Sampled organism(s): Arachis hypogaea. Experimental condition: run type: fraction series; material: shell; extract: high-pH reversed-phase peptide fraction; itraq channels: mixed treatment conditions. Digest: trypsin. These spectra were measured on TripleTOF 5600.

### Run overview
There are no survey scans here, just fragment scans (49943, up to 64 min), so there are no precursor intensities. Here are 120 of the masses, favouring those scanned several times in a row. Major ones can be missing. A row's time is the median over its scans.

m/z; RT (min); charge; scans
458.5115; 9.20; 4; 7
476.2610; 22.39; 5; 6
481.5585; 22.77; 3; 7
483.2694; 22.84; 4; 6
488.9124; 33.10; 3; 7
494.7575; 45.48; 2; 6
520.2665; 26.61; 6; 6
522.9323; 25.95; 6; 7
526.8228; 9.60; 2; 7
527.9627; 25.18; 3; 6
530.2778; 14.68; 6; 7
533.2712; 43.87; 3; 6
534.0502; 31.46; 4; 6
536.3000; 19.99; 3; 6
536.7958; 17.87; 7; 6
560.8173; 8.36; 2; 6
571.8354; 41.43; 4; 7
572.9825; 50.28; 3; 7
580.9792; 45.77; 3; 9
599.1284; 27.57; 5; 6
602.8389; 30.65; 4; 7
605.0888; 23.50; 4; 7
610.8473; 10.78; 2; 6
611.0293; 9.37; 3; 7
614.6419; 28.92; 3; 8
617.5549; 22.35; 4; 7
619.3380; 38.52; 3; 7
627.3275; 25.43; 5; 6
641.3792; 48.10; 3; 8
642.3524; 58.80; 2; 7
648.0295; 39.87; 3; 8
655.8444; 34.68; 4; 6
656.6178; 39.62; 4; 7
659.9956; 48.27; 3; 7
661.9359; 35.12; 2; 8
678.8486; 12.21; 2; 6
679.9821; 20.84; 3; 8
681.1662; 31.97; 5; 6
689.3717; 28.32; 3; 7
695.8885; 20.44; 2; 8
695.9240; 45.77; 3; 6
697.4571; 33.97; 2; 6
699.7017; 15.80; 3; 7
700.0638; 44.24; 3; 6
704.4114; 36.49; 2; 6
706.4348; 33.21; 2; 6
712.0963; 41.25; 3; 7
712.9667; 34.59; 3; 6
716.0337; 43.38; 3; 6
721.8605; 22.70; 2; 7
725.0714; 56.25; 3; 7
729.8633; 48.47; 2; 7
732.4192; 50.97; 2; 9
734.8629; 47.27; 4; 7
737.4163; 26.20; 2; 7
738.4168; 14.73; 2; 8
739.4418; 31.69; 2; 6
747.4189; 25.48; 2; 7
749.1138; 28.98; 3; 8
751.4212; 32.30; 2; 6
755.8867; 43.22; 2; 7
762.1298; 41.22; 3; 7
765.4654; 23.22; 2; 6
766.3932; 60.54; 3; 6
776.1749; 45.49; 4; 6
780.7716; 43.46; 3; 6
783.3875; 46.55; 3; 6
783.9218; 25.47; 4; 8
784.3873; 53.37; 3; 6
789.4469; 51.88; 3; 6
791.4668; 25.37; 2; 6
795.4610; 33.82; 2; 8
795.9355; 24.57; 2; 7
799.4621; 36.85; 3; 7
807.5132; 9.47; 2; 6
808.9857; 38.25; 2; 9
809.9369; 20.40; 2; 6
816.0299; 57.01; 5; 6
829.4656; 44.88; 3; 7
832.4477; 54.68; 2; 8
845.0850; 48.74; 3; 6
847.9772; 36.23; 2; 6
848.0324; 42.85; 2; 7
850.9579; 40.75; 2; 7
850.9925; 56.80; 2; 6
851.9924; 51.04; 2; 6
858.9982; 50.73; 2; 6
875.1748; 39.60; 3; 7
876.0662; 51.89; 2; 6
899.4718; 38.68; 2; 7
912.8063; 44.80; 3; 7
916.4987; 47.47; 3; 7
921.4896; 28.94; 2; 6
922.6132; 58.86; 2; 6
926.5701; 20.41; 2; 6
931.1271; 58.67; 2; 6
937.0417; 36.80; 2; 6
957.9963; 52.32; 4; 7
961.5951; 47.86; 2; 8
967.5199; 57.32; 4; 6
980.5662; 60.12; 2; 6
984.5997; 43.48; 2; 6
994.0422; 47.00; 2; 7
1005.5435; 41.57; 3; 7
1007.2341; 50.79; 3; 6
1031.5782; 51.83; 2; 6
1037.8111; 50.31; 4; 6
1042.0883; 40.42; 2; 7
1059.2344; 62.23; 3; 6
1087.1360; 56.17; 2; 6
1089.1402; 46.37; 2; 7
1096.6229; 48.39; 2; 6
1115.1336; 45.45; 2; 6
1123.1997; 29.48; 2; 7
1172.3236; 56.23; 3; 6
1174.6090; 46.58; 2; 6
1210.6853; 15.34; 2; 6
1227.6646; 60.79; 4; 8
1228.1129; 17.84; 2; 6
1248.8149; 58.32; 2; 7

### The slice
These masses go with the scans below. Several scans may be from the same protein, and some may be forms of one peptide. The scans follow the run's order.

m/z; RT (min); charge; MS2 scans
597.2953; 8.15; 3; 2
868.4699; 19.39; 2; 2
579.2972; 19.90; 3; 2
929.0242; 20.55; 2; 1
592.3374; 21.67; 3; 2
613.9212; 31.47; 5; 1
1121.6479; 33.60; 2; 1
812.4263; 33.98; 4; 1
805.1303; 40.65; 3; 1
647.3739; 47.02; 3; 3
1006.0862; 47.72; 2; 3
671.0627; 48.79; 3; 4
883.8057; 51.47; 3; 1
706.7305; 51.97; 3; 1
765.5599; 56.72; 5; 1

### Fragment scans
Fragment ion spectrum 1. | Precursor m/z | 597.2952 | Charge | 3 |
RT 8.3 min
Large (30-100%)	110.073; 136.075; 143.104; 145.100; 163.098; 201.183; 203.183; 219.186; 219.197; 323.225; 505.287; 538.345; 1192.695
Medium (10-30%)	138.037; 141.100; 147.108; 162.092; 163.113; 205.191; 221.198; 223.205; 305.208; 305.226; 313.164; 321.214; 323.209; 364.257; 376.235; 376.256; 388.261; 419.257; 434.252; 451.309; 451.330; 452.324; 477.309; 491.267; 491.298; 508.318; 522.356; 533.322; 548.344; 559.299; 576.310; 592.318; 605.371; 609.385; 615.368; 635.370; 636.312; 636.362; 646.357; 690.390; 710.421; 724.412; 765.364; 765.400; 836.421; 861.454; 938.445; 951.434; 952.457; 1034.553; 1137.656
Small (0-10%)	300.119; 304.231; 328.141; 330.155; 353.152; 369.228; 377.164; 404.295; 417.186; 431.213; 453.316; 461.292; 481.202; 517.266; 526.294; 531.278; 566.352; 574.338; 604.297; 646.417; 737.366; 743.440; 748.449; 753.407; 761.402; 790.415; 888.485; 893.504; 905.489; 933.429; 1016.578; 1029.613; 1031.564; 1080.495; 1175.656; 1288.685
Ranking:
- (+304.21)-AEMEADETASK(+304.21)	good, 90%
Source protein: SAP domain-containing protein (Ahy_A10g050154, A0A445B8P8)
Identified fragments: b2 = 505.287, y2 = 538.345, y3 = 609.385, y1 = 451.309, b1 = 376.256, b4 = 765.364, b6 = 951.434, y4 = 710.421, b5 = 836.421, b7 = 1080.495, b6-H2O = 933.429

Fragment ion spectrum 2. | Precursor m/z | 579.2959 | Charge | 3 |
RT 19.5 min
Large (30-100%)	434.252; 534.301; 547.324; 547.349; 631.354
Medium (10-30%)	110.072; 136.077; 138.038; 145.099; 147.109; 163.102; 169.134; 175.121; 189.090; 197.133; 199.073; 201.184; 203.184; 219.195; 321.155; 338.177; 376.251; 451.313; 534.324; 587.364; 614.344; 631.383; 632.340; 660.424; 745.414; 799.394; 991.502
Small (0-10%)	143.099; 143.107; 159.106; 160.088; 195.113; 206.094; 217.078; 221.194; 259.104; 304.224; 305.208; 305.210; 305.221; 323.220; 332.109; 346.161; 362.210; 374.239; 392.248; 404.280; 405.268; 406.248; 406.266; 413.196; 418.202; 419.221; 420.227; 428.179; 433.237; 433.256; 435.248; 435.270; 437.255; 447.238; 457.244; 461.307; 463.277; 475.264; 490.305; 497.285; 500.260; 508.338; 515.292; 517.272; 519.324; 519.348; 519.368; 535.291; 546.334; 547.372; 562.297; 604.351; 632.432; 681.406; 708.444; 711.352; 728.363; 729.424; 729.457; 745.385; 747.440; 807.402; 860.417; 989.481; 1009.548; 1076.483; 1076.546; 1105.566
Ranking:
- (+304.21)-ELLSEDNPPVYR	firm, 99%
Source protein: Fe2OG dioxygenase domain-containing protein (Ahy_B05g074047, A0A444YXS1)
Identified fragments: b1 = 434.252, y5 = 631.354, y4 = 534.301, b2 = 547.349, y1 = 175.121, imm(Y) = 136.077, b3 = 660.424, y2-NH3 = 321.155, y2 = 338.177, y4-NH3 = 517.272, b7 = 1105.566, a2 = 519.348, a3 = 632.432, y3 = 437.255, cleaved tag = 305.210, b4-H2O = 729.457, y6-NH3 = 728.363, int SED = 332.109, a1 = 406.266, y3-NH3 = 420.227, y8 = 989.481, y6 = 745.385, y7 = 860.417, int PPVY = 457.244, y9 = 1076.483

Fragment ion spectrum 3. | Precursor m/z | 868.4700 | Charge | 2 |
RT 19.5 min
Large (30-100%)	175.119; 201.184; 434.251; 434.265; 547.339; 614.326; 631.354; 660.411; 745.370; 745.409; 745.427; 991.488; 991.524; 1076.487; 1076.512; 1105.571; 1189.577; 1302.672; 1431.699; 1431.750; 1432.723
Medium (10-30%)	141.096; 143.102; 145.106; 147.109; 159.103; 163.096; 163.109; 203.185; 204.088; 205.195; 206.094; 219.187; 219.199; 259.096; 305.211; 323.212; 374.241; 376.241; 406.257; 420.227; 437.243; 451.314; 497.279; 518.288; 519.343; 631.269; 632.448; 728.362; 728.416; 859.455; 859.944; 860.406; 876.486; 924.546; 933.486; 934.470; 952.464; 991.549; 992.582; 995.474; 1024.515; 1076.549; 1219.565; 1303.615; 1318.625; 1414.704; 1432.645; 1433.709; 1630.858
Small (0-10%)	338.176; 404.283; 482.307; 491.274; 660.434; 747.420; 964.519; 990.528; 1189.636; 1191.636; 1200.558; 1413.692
Same neutral mass as scan 2, in a different charge state and at about the same time. The peaks in common include that scan's b1, b2, b3, b7, y1, y2, y3 and y5.
Ranking:
- (+304.21)-ELLSEDNPPVYR	firm, 99%
Source protein: Fe2OG dioxygenase domain-containing protein (Ahy_B05g074047, A0A444YXS1)
Identified fragments: b1 = 434.251, y6 = 745.409, y11 = 1302.672, y5 = 631.354, b2 = 547.339, y10 = 1189.577, b6 = 991.524, y9 = 1076.512, b7 = 1105.571, y5-NH3 = 614.326, y1 = 175.119, precursor-NH3^2 = 859.944, cleaved tag = 305.211, a1 = 406.257, y6-NH3 = 728.362, a2 = 519.343, b5 = 876.486, precursor-H2O^2 = 859.455, y3-NH3 = 420.227, y3 = 437.243, b3 = 660.434, y2 = 338.176

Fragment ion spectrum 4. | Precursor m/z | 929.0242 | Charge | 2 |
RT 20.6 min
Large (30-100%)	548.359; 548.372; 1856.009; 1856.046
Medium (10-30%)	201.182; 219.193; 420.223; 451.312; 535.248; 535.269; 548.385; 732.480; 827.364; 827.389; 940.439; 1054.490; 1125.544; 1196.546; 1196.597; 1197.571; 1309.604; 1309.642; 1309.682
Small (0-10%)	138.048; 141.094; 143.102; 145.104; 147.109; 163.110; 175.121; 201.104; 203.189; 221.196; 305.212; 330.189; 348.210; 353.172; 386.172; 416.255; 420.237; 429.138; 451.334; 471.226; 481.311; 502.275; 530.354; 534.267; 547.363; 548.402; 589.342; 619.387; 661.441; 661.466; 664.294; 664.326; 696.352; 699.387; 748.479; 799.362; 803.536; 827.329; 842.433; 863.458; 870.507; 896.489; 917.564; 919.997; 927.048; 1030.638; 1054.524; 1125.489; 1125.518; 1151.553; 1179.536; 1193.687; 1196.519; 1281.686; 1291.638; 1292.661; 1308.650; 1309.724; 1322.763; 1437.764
Ranking:
- (+304.21)-DDEYLNAAIPK(+304.21)	firm, 99%
Source protein: threonine--tRNA ligase (Ahy_A05g025339, A0A445D857)
Identified fragments: y2 = 548.372, b7 = 1125.544, b2 = 535.269, b9 = 1309.642, b5 = 940.439, b8 = 1196.597, b4 = 827.364, y1 = 451.312, b6 = 1054.490, y4 = 732.480, b3 = 664.294, cleaved tag = 305.212, precursor-H2O^2 = 919.997, y9 = 1322.763, y10 = 1437.764, b1 = 420.237, y3 = 661.466, b8-NH3 = 1179.536, b9-H2O = 1291.638, y8 = 1193.687, y7 = 1030.638, y6 = 917.564, y2-H2O = 530.354, y5 = 803.536

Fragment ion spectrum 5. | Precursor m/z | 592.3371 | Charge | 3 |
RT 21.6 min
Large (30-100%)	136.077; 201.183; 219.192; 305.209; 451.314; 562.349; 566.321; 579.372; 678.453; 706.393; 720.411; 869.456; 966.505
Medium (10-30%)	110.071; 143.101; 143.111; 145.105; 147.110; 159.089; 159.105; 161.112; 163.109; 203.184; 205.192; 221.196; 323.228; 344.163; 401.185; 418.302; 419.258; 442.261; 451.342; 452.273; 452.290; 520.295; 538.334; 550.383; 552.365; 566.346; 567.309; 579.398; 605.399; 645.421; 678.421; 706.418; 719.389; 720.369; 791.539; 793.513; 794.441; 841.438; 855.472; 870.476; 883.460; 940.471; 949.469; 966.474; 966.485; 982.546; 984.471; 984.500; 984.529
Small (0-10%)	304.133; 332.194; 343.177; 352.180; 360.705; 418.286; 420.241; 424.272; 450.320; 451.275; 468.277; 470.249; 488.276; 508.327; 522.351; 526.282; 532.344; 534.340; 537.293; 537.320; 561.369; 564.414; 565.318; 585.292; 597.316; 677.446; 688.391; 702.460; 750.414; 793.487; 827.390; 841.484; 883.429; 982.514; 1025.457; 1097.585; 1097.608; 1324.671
Ranking:
- (+304.21)-FNPGYTIVQK(+304.21)	firm, 99%
Source protein: Homogentisate 1,2-dioxygenase (Ahy_B03g066231, A0A445A3H1)
Identified fragments: y1 = 451.314, b2 = 566.321, imm(Y) = 136.077, b4 = 720.411, y3 = 678.453, b6-H2O = 966.505, y2 = 579.372, cleaved tag = 305.209, y2-NH3 = 562.349, b1 = 452.273, b5 = 883.460, a2 = 538.334, b6 = 984.500, y4 = 791.539, int TIVQ = 442.261, b7 = 1097.585

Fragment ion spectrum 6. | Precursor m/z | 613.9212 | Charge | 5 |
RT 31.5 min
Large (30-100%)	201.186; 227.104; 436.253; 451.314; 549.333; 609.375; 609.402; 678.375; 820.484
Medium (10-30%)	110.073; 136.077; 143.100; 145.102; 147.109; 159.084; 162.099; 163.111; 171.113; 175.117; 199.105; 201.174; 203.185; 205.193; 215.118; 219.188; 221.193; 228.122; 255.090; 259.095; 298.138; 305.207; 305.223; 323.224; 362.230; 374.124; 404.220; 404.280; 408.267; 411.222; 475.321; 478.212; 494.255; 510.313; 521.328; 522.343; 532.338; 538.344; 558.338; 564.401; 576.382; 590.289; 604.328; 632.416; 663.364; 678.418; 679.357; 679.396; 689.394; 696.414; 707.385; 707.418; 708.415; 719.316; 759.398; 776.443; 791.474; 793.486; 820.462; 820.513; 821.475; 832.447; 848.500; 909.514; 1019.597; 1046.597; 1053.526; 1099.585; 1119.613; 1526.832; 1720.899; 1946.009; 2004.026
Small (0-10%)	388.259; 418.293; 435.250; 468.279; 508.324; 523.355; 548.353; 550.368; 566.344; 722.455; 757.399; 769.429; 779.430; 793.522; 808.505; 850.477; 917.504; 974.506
Ranking:
- (+304.21)-MIELGITGPEGHALSRPAVLEGEATGR	firm, 99%
Source protein: dihydropyrimidinase (Ahy_B03g068334, A0A445A9E1)
Identified fragments: b1 = 436.253, b3 = 678.375, b2 = 549.333, y15 = 1526.832, y17 = 1720.899, y20 = 2004.026, imm(H) = 110.073, b4 = 791.474, y11 = 1099.585, y6 = 590.289, y1 = 175.117, y2-NH3 = 215.118, b5 = 848.500, y16^2 = 832.447, y4 = 404.220

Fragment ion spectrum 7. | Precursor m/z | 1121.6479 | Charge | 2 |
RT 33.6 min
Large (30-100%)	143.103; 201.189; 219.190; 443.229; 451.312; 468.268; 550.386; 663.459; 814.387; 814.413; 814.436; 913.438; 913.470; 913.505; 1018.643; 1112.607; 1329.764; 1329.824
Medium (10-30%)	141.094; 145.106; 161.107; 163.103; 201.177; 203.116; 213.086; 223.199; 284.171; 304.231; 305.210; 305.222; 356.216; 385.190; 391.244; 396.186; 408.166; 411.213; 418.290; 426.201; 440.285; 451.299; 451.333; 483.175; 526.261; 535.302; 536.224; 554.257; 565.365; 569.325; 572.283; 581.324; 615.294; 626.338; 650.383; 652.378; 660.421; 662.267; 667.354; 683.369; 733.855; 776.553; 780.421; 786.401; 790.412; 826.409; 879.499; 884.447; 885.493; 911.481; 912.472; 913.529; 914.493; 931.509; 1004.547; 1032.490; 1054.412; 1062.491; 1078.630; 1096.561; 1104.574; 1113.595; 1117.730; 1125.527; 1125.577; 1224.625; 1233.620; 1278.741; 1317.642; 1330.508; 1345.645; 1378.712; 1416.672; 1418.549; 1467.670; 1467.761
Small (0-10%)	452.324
Ranking:
- (+304.21)-YTGGMVPDVNQIIVK(+304.21)	firm, 99%
Source protein: Sedoheptulose-1,7-bisphosphatase, chloroplastic (Ahy_A07g032659, A0A445C7I8)
Identified fragments: b6 = 913.470, b1 = 468.268, y1 = 451.312, y2 = 550.386, y3 = 663.459, b5 = 814.413, y9 = 1329.824, y6 = 1018.643, b8 = 1125.577, b2 = 569.325, b9 = 1224.625, a1 = 440.285, b4 = 683.369, y7 = 1117.730, b3 = 626.338, y4 = 776.553, int PDVN = 426.201, int PDVNQ = 554.257, int GMVP = 385.190, cleaved tag = 305.210, y14-NH3^2 = 879.499

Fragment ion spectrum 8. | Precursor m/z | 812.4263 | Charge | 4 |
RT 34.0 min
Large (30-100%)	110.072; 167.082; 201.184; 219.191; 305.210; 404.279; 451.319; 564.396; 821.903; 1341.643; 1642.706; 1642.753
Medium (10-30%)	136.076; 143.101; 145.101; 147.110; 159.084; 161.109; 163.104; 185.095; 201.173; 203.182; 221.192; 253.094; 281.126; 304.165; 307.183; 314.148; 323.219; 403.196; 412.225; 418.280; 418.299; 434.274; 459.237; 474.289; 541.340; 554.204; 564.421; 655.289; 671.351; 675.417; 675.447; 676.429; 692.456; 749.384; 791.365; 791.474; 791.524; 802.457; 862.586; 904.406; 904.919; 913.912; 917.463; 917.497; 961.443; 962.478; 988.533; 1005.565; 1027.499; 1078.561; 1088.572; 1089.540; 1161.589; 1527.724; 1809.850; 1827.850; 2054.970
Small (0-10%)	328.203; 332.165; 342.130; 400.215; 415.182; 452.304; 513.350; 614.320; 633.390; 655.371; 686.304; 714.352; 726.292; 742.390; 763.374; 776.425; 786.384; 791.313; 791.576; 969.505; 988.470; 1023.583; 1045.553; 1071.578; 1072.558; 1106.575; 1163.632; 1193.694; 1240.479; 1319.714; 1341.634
Ranking:
- (+304.21)-VHNFDATHDWDPSINPSFAVQLK(+304.21)	firm, 99%
Source protein: Peroxidase (Ahy_Scaffold1g107154, A0A444WUN0)
Identified fragments: y1 = 451.319, b11 = 1642.753, b1 = 404.279, y2 = 564.396, imm(H) = 110.072, b9 = 1341.643, cleaved tag = 305.210, b13-H2O^2 = 904.919, b15^2 = 1027.499, b4 = 802.457, y3 = 692.456, b6 = 988.533, y3-NH3 = 675.447, int PSFA = 403.196, b10 = 1527.724, b2 = 541.340, b13^2 = 913.912, y4 = 791.524, b14-H2O^2 = 961.443, b5^2 = 459.237, b5 = 917.463, b7-NH3 = 1072.558, a2 = 513.350, b3 = 655.371

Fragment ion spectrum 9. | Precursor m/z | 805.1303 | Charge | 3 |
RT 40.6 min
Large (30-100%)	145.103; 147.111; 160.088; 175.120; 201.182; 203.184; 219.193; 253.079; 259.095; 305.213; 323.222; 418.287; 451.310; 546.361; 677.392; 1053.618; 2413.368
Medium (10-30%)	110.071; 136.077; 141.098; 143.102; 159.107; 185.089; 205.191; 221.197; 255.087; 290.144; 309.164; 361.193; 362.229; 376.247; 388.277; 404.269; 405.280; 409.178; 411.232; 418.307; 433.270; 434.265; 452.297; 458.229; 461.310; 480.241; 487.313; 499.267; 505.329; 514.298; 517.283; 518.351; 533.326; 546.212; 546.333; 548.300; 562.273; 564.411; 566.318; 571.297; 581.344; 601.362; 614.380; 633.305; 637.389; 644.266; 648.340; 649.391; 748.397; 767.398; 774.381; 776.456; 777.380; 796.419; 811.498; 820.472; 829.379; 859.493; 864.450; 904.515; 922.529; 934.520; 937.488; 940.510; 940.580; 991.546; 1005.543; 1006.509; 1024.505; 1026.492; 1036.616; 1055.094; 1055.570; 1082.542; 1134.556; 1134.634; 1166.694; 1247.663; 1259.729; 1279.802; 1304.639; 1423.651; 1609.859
Ranking:
- (+304.21)-GALMVNDELLLEGFK(+304.21)R	tentative, 50%
- (+304.21)-GALMVNDELILEGFK(+304.21)R	tentative, 50%
Source protein: dihydropyrimidinase (Ahy_B03g068334, A0A445A9E1)
Identified fragments (first sequence): precursor = 2413.368, b3 = 546.361, cleaved tag = 305.213, b4 = 677.392, y1 = 175.120, y6 = 1053.618, a3 = 518.351, a2 = 405.280, y6-NH3 = 1036.616, b5 = 776.456, b1 = 362.229, y4 = 811.498, b8 = 1134.556, b2 = 433.270, y5-H2O = 922.529, y8 = 1279.802, b9 = 1247.663, y13^2 = 934.520, b7 = 1005.543

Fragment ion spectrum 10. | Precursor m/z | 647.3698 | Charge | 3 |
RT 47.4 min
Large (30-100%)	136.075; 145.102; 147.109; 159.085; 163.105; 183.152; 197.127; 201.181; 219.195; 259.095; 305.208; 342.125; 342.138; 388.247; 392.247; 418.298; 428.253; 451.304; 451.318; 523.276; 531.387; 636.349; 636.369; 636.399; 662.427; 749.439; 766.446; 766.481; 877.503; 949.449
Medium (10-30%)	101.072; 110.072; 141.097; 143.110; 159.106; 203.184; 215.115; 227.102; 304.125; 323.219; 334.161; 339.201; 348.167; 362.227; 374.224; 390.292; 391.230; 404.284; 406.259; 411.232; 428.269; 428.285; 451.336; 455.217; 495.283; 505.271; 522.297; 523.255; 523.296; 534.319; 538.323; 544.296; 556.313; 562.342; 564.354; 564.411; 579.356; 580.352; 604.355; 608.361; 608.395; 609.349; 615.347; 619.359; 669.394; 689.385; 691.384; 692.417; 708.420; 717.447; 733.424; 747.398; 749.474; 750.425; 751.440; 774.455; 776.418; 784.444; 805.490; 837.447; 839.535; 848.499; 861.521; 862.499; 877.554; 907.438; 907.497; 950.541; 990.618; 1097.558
Ranking:
- (+304.21)-SMIIQILEQEK(+304.21)	firm, 99%
Source protein: Eukaryotic translation initiation factor 3 subunit L (Ahy_A10g048141, A0A444X6U8)
Identified fragments: b3 = 636.369, y10-NH3^2 = 766.446, y1 = 451.318, b5 = 877.503, b2 = 523.276, b1 = 392.247, b4 = 749.439, cleaved tag = 305.208, y2 = 580.352, y4 = 837.447, y3-NH3 = 691.384, y2-H2O = 562.342, y5 = 950.541, a2 = 495.283, y3 = 708.420, a3 = 608.361, b2-H2O = 505.271

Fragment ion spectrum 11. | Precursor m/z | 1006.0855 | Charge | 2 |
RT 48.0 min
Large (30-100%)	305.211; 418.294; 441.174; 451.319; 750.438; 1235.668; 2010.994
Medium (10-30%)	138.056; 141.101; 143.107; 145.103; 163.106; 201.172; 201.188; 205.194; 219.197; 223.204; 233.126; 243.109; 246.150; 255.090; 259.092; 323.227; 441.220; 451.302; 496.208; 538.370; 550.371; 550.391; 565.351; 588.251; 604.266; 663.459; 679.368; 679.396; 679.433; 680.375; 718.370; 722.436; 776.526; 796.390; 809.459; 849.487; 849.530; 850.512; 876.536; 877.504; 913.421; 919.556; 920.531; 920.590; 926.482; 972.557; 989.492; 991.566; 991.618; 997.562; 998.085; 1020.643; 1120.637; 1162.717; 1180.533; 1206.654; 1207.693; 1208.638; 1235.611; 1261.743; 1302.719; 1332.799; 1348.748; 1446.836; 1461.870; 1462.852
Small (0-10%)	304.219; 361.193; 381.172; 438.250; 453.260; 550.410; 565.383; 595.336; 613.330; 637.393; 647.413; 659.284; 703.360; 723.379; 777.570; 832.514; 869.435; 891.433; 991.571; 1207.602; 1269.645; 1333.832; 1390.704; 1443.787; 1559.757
Ranking:
- (+304.21)-LFNAVAAEDLIVK(+304.21)	firm, 99%
Source protein: Thiamine thiazole synthase, chloroplastic (THI1, A0A445D891)
Identified fragments: y1 = 451.319, b1 = 418.294, cleaved tag = 305.211, b9 = 1235.668, b4 = 750.438, b10 = 1348.748, y8 = 1162.717, b3 = 679.396, y2 = 550.391, y11 = 1446.836, b8 = 1120.637, y9 = 1261.743, y3 = 663.459, y6 = 1020.643, b5 = 849.530, y10 = 1332.799, b7 = 991.571, b11-H2O = 1443.787

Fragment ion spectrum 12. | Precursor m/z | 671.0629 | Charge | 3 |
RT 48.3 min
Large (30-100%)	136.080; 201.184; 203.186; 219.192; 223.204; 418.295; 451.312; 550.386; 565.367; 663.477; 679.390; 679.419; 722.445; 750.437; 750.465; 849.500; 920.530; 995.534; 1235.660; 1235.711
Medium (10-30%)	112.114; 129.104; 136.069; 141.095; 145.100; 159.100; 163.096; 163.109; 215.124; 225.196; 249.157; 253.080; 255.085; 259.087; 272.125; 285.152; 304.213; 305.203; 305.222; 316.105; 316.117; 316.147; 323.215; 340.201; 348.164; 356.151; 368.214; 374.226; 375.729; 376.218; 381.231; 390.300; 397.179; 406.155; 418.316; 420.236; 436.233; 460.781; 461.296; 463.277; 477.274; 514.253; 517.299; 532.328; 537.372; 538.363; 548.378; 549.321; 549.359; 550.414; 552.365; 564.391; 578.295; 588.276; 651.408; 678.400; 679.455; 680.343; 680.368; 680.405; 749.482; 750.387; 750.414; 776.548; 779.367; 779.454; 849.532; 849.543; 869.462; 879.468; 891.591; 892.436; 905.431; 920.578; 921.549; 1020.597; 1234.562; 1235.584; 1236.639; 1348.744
The same neutral mass as scan 11, in a different charge state and at about the same time. Shared peaks include scan 11's b1, b4, b9, b10, y1 and y2.
Ranking:
- (+304.21)-LFNAVAAEDLIVK(+304.21)	firm, 99%
Source protein: Thiamine thiazole synthase, chloroplastic (THI1, A0A445D891)
Identified fragments: y2 = 550.386, y1 = 451.312, b5 = 849.500, b1 = 418.295, b4 = 750.437, b2 = 565.367, y3 = 663.477, b3 = 679.419, b9 = 1235.660, a4 = 722.445, int AAE = 272.125, a1 = 390.300, a3 = 651.408, b10 = 1348.744, y5 = 891.591, a2 = 537.372, y4 = 776.548

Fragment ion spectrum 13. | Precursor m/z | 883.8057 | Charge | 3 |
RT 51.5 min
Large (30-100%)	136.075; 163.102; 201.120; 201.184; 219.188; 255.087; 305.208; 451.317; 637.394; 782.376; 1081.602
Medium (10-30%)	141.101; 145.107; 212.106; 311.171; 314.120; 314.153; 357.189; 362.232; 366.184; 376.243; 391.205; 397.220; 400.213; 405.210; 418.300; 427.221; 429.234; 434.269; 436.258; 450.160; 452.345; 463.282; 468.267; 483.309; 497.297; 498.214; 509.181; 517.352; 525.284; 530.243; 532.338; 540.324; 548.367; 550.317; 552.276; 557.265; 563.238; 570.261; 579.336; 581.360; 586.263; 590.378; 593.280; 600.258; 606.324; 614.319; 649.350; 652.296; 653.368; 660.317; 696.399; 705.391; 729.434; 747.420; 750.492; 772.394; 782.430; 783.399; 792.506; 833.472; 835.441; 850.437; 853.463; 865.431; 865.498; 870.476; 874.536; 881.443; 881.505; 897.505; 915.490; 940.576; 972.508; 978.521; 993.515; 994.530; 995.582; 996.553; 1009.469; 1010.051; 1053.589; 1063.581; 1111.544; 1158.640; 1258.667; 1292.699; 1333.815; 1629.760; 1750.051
Ranking:
- (+304.21)-GYQEVISPNVFN(+0.98)MDLWK(+304.21)	tentative, 50%
- (+304.21)-GYQEVISPNVFNMDLWK(+304.21) as its M+1 isotope	speculative, 35%
Source protein: threonine--tRNA ligase (Ahy_A05g025339, A0A445D857)
Identified fragments (first sequence): y1 = 451.317, imm(Y) = 136.075, y2 = 637.394, b7 = 1081.602, b1 = 362.232, y4 = 865.498, b3 = 653.368, b7-H2O = 1063.581, y3 = 750.492, y5 = 996.553, a2 = 497.297, y7 = 1258.667, b9 = 1292.699, y5-H2O = 978.521

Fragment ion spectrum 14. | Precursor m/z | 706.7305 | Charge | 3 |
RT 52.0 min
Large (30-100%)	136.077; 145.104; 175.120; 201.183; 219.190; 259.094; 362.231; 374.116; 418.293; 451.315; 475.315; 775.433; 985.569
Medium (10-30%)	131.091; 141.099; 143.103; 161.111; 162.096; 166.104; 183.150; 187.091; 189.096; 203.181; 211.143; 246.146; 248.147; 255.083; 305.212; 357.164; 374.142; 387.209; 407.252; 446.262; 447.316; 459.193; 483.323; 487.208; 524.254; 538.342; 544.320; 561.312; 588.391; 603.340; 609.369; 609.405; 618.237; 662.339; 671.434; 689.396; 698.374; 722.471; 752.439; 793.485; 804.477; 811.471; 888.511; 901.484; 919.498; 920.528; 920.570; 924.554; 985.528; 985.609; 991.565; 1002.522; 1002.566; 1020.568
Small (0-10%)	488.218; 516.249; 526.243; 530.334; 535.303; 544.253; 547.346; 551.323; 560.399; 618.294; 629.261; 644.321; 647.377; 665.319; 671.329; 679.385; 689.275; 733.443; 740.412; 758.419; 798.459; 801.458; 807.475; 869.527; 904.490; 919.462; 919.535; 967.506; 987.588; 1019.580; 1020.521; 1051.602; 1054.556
Ranking:
- (+304.21)-GLLTDN(+0.98)TLPLLTDSALR	good, 95%
Source protein: SAM domain-containing protein (Ahy_B10g104062, A0A444X4N2)
Identified fragments: y9 = 985.569, y7 = 775.433, y1 = 175.120, b1 = 362.231, b2 = 475.315, y6 = 662.339, b3 = 588.391, b7 = 1020.568, b6 = 919.498, cleaved tag = 305.212, a2 = 447.316, b7-H2O = 1002.522, y8 = 888.511, b4-H2O = 671.434, b5 = 804.477, b6-H2O = 901.484, a3 = 560.399, y7-NH3 = 758.419

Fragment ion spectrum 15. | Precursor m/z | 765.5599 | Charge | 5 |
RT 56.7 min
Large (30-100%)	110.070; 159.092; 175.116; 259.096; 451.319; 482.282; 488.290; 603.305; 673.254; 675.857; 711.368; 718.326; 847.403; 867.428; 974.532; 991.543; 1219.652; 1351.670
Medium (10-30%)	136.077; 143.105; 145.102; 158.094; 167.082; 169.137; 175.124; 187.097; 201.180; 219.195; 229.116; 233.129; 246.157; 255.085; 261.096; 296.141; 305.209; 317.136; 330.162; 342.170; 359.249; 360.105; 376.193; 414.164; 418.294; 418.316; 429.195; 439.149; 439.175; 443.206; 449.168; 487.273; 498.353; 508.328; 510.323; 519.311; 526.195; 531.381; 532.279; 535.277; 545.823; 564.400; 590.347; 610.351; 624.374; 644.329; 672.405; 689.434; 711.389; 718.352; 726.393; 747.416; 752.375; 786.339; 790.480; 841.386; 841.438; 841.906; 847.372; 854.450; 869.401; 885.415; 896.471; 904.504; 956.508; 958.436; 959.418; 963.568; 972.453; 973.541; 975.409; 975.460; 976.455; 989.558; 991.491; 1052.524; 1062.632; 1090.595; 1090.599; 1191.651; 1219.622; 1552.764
Ranking:
- (+304.21)-RVETNSVEMAMEWLFSHADDPVQEDDELAR	firm, 99%
Source protein: HECT-type E3 ubiquitin transferase (Ahy_B03g062033, A0A444ZT46)
Identified fragments: b8 = 1219.652, b6 = 991.543, imm(W) = 159.092, b10^2 = 711.368, b9^2 = 675.857, y4 = 488.290, imm(H) = 110.070, y6 = 718.326, b6-NH3 = 974.532, y5 = 603.305, y1 = 175.116, b7 = 1090.599, b5 = 904.504, y7 = 847.372, y1-NH3 = 158.094, y2 = 246.157, b6-H2O = 973.541, cleaved tag = 305.209, b3 = 689.434, b4 = 790.480, int VET = 330.162, a8 = 1191.651, int DELA = 429.195, b3-NH3 = 672.405, b6-H2O^2 = 487.273, b11 = 1552.764

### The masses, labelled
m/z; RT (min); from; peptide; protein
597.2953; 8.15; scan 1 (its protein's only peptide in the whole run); (+304.21)-AEMEADETASK(+304.21); SAP domain-containing protein (A0A445B8P8) (rests on one peptide)
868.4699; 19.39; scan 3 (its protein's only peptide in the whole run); (+304.21)-ELLSEDNPPVYR; Fe2OG dioxygenase domain-containing protein (A0A444YXS1) (rests on one peptide)
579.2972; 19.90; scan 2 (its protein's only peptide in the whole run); (+304.21)-ELLSEDNPPVYR; Fe2OG dioxygenase domain-containing protein (A0A444YXS1) (rests on one peptide)
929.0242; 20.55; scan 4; (+304.21)-DDEYLNAAIPK(+304.21); threonine--tRNA ligase (A0A445D857)
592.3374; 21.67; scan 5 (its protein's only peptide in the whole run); (+304.21)-FNPGYTIVQK(+304.21); Homogentisate 1,2-dioxygenase (A0A445A3H1) (rests on one peptide)
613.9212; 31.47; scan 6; (+304.21)-MIELGITGPEGHALSRPAVLEGEATGR; dihydropyrimidinase (A0A445A9E1)
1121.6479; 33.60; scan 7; (+304.21)-YTGGMVPDVNQIIVK(+304.21); Sedoheptulose-1,7-bisphosphatase, chloroplastic (A0A445C7I8)
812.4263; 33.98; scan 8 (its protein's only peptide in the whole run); (+304.21)-VHNFDATHDWDPSINPSFAVQLK(+304.21); Peroxidase (A0A444WUN0) (rests on one peptide)
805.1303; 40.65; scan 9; (+304.21)-GALMVNDELLLEGFK(+304.21)R (I or L uncertain); dihydropyrimidinase (A0A445A9E1)
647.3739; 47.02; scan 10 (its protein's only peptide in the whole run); (+304.21)-SMIIQILEQEK(+304.21); Eukaryotic translation initiation factor 3 subunit L (A0A444X6U8) (rests on one peptide)
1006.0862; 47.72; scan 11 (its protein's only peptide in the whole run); (+304.21)-LFNAVAAEDLIVK(+304.21); THI1 (rests on one peptide)
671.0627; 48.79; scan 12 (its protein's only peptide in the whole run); (+304.21)-LFNAVAAEDLIVK(+304.21); THI1 (rests on one peptide)
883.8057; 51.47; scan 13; (+304.21)-GYQEVISPNVFN(+0.98)MDLWK(+304.21) (uncertain); threonine--tRNA ligase (A0A445D857)
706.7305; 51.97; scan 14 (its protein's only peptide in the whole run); (+304.21)-GLLTDN(+0.98)TLPLLTDSALR; SAM domain-containing protein (A0A444X4N2) (rests on one peptide)
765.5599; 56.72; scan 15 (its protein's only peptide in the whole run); (+304.21)-RVETNSVEMAMEWLFSHADDPVQEDDELAR; HECT-type E3 ubiquitin transferase (A0A444ZT46) (rests on one peptide)

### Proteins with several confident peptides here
- Scans 4 and 13: 2 peptides of threonine--tRNA ligase (Ahy_A05g025339, A0A445D857). These scans cover residues 42-52 and 367-383 of its 714 residues.
- Scans 6 and 9: 2 peptides of dihydropyrimidinase (Ahy_B03g068334, A0A445A9E1). These scans cover residues 206-221 and 246-272 of its 536 residues.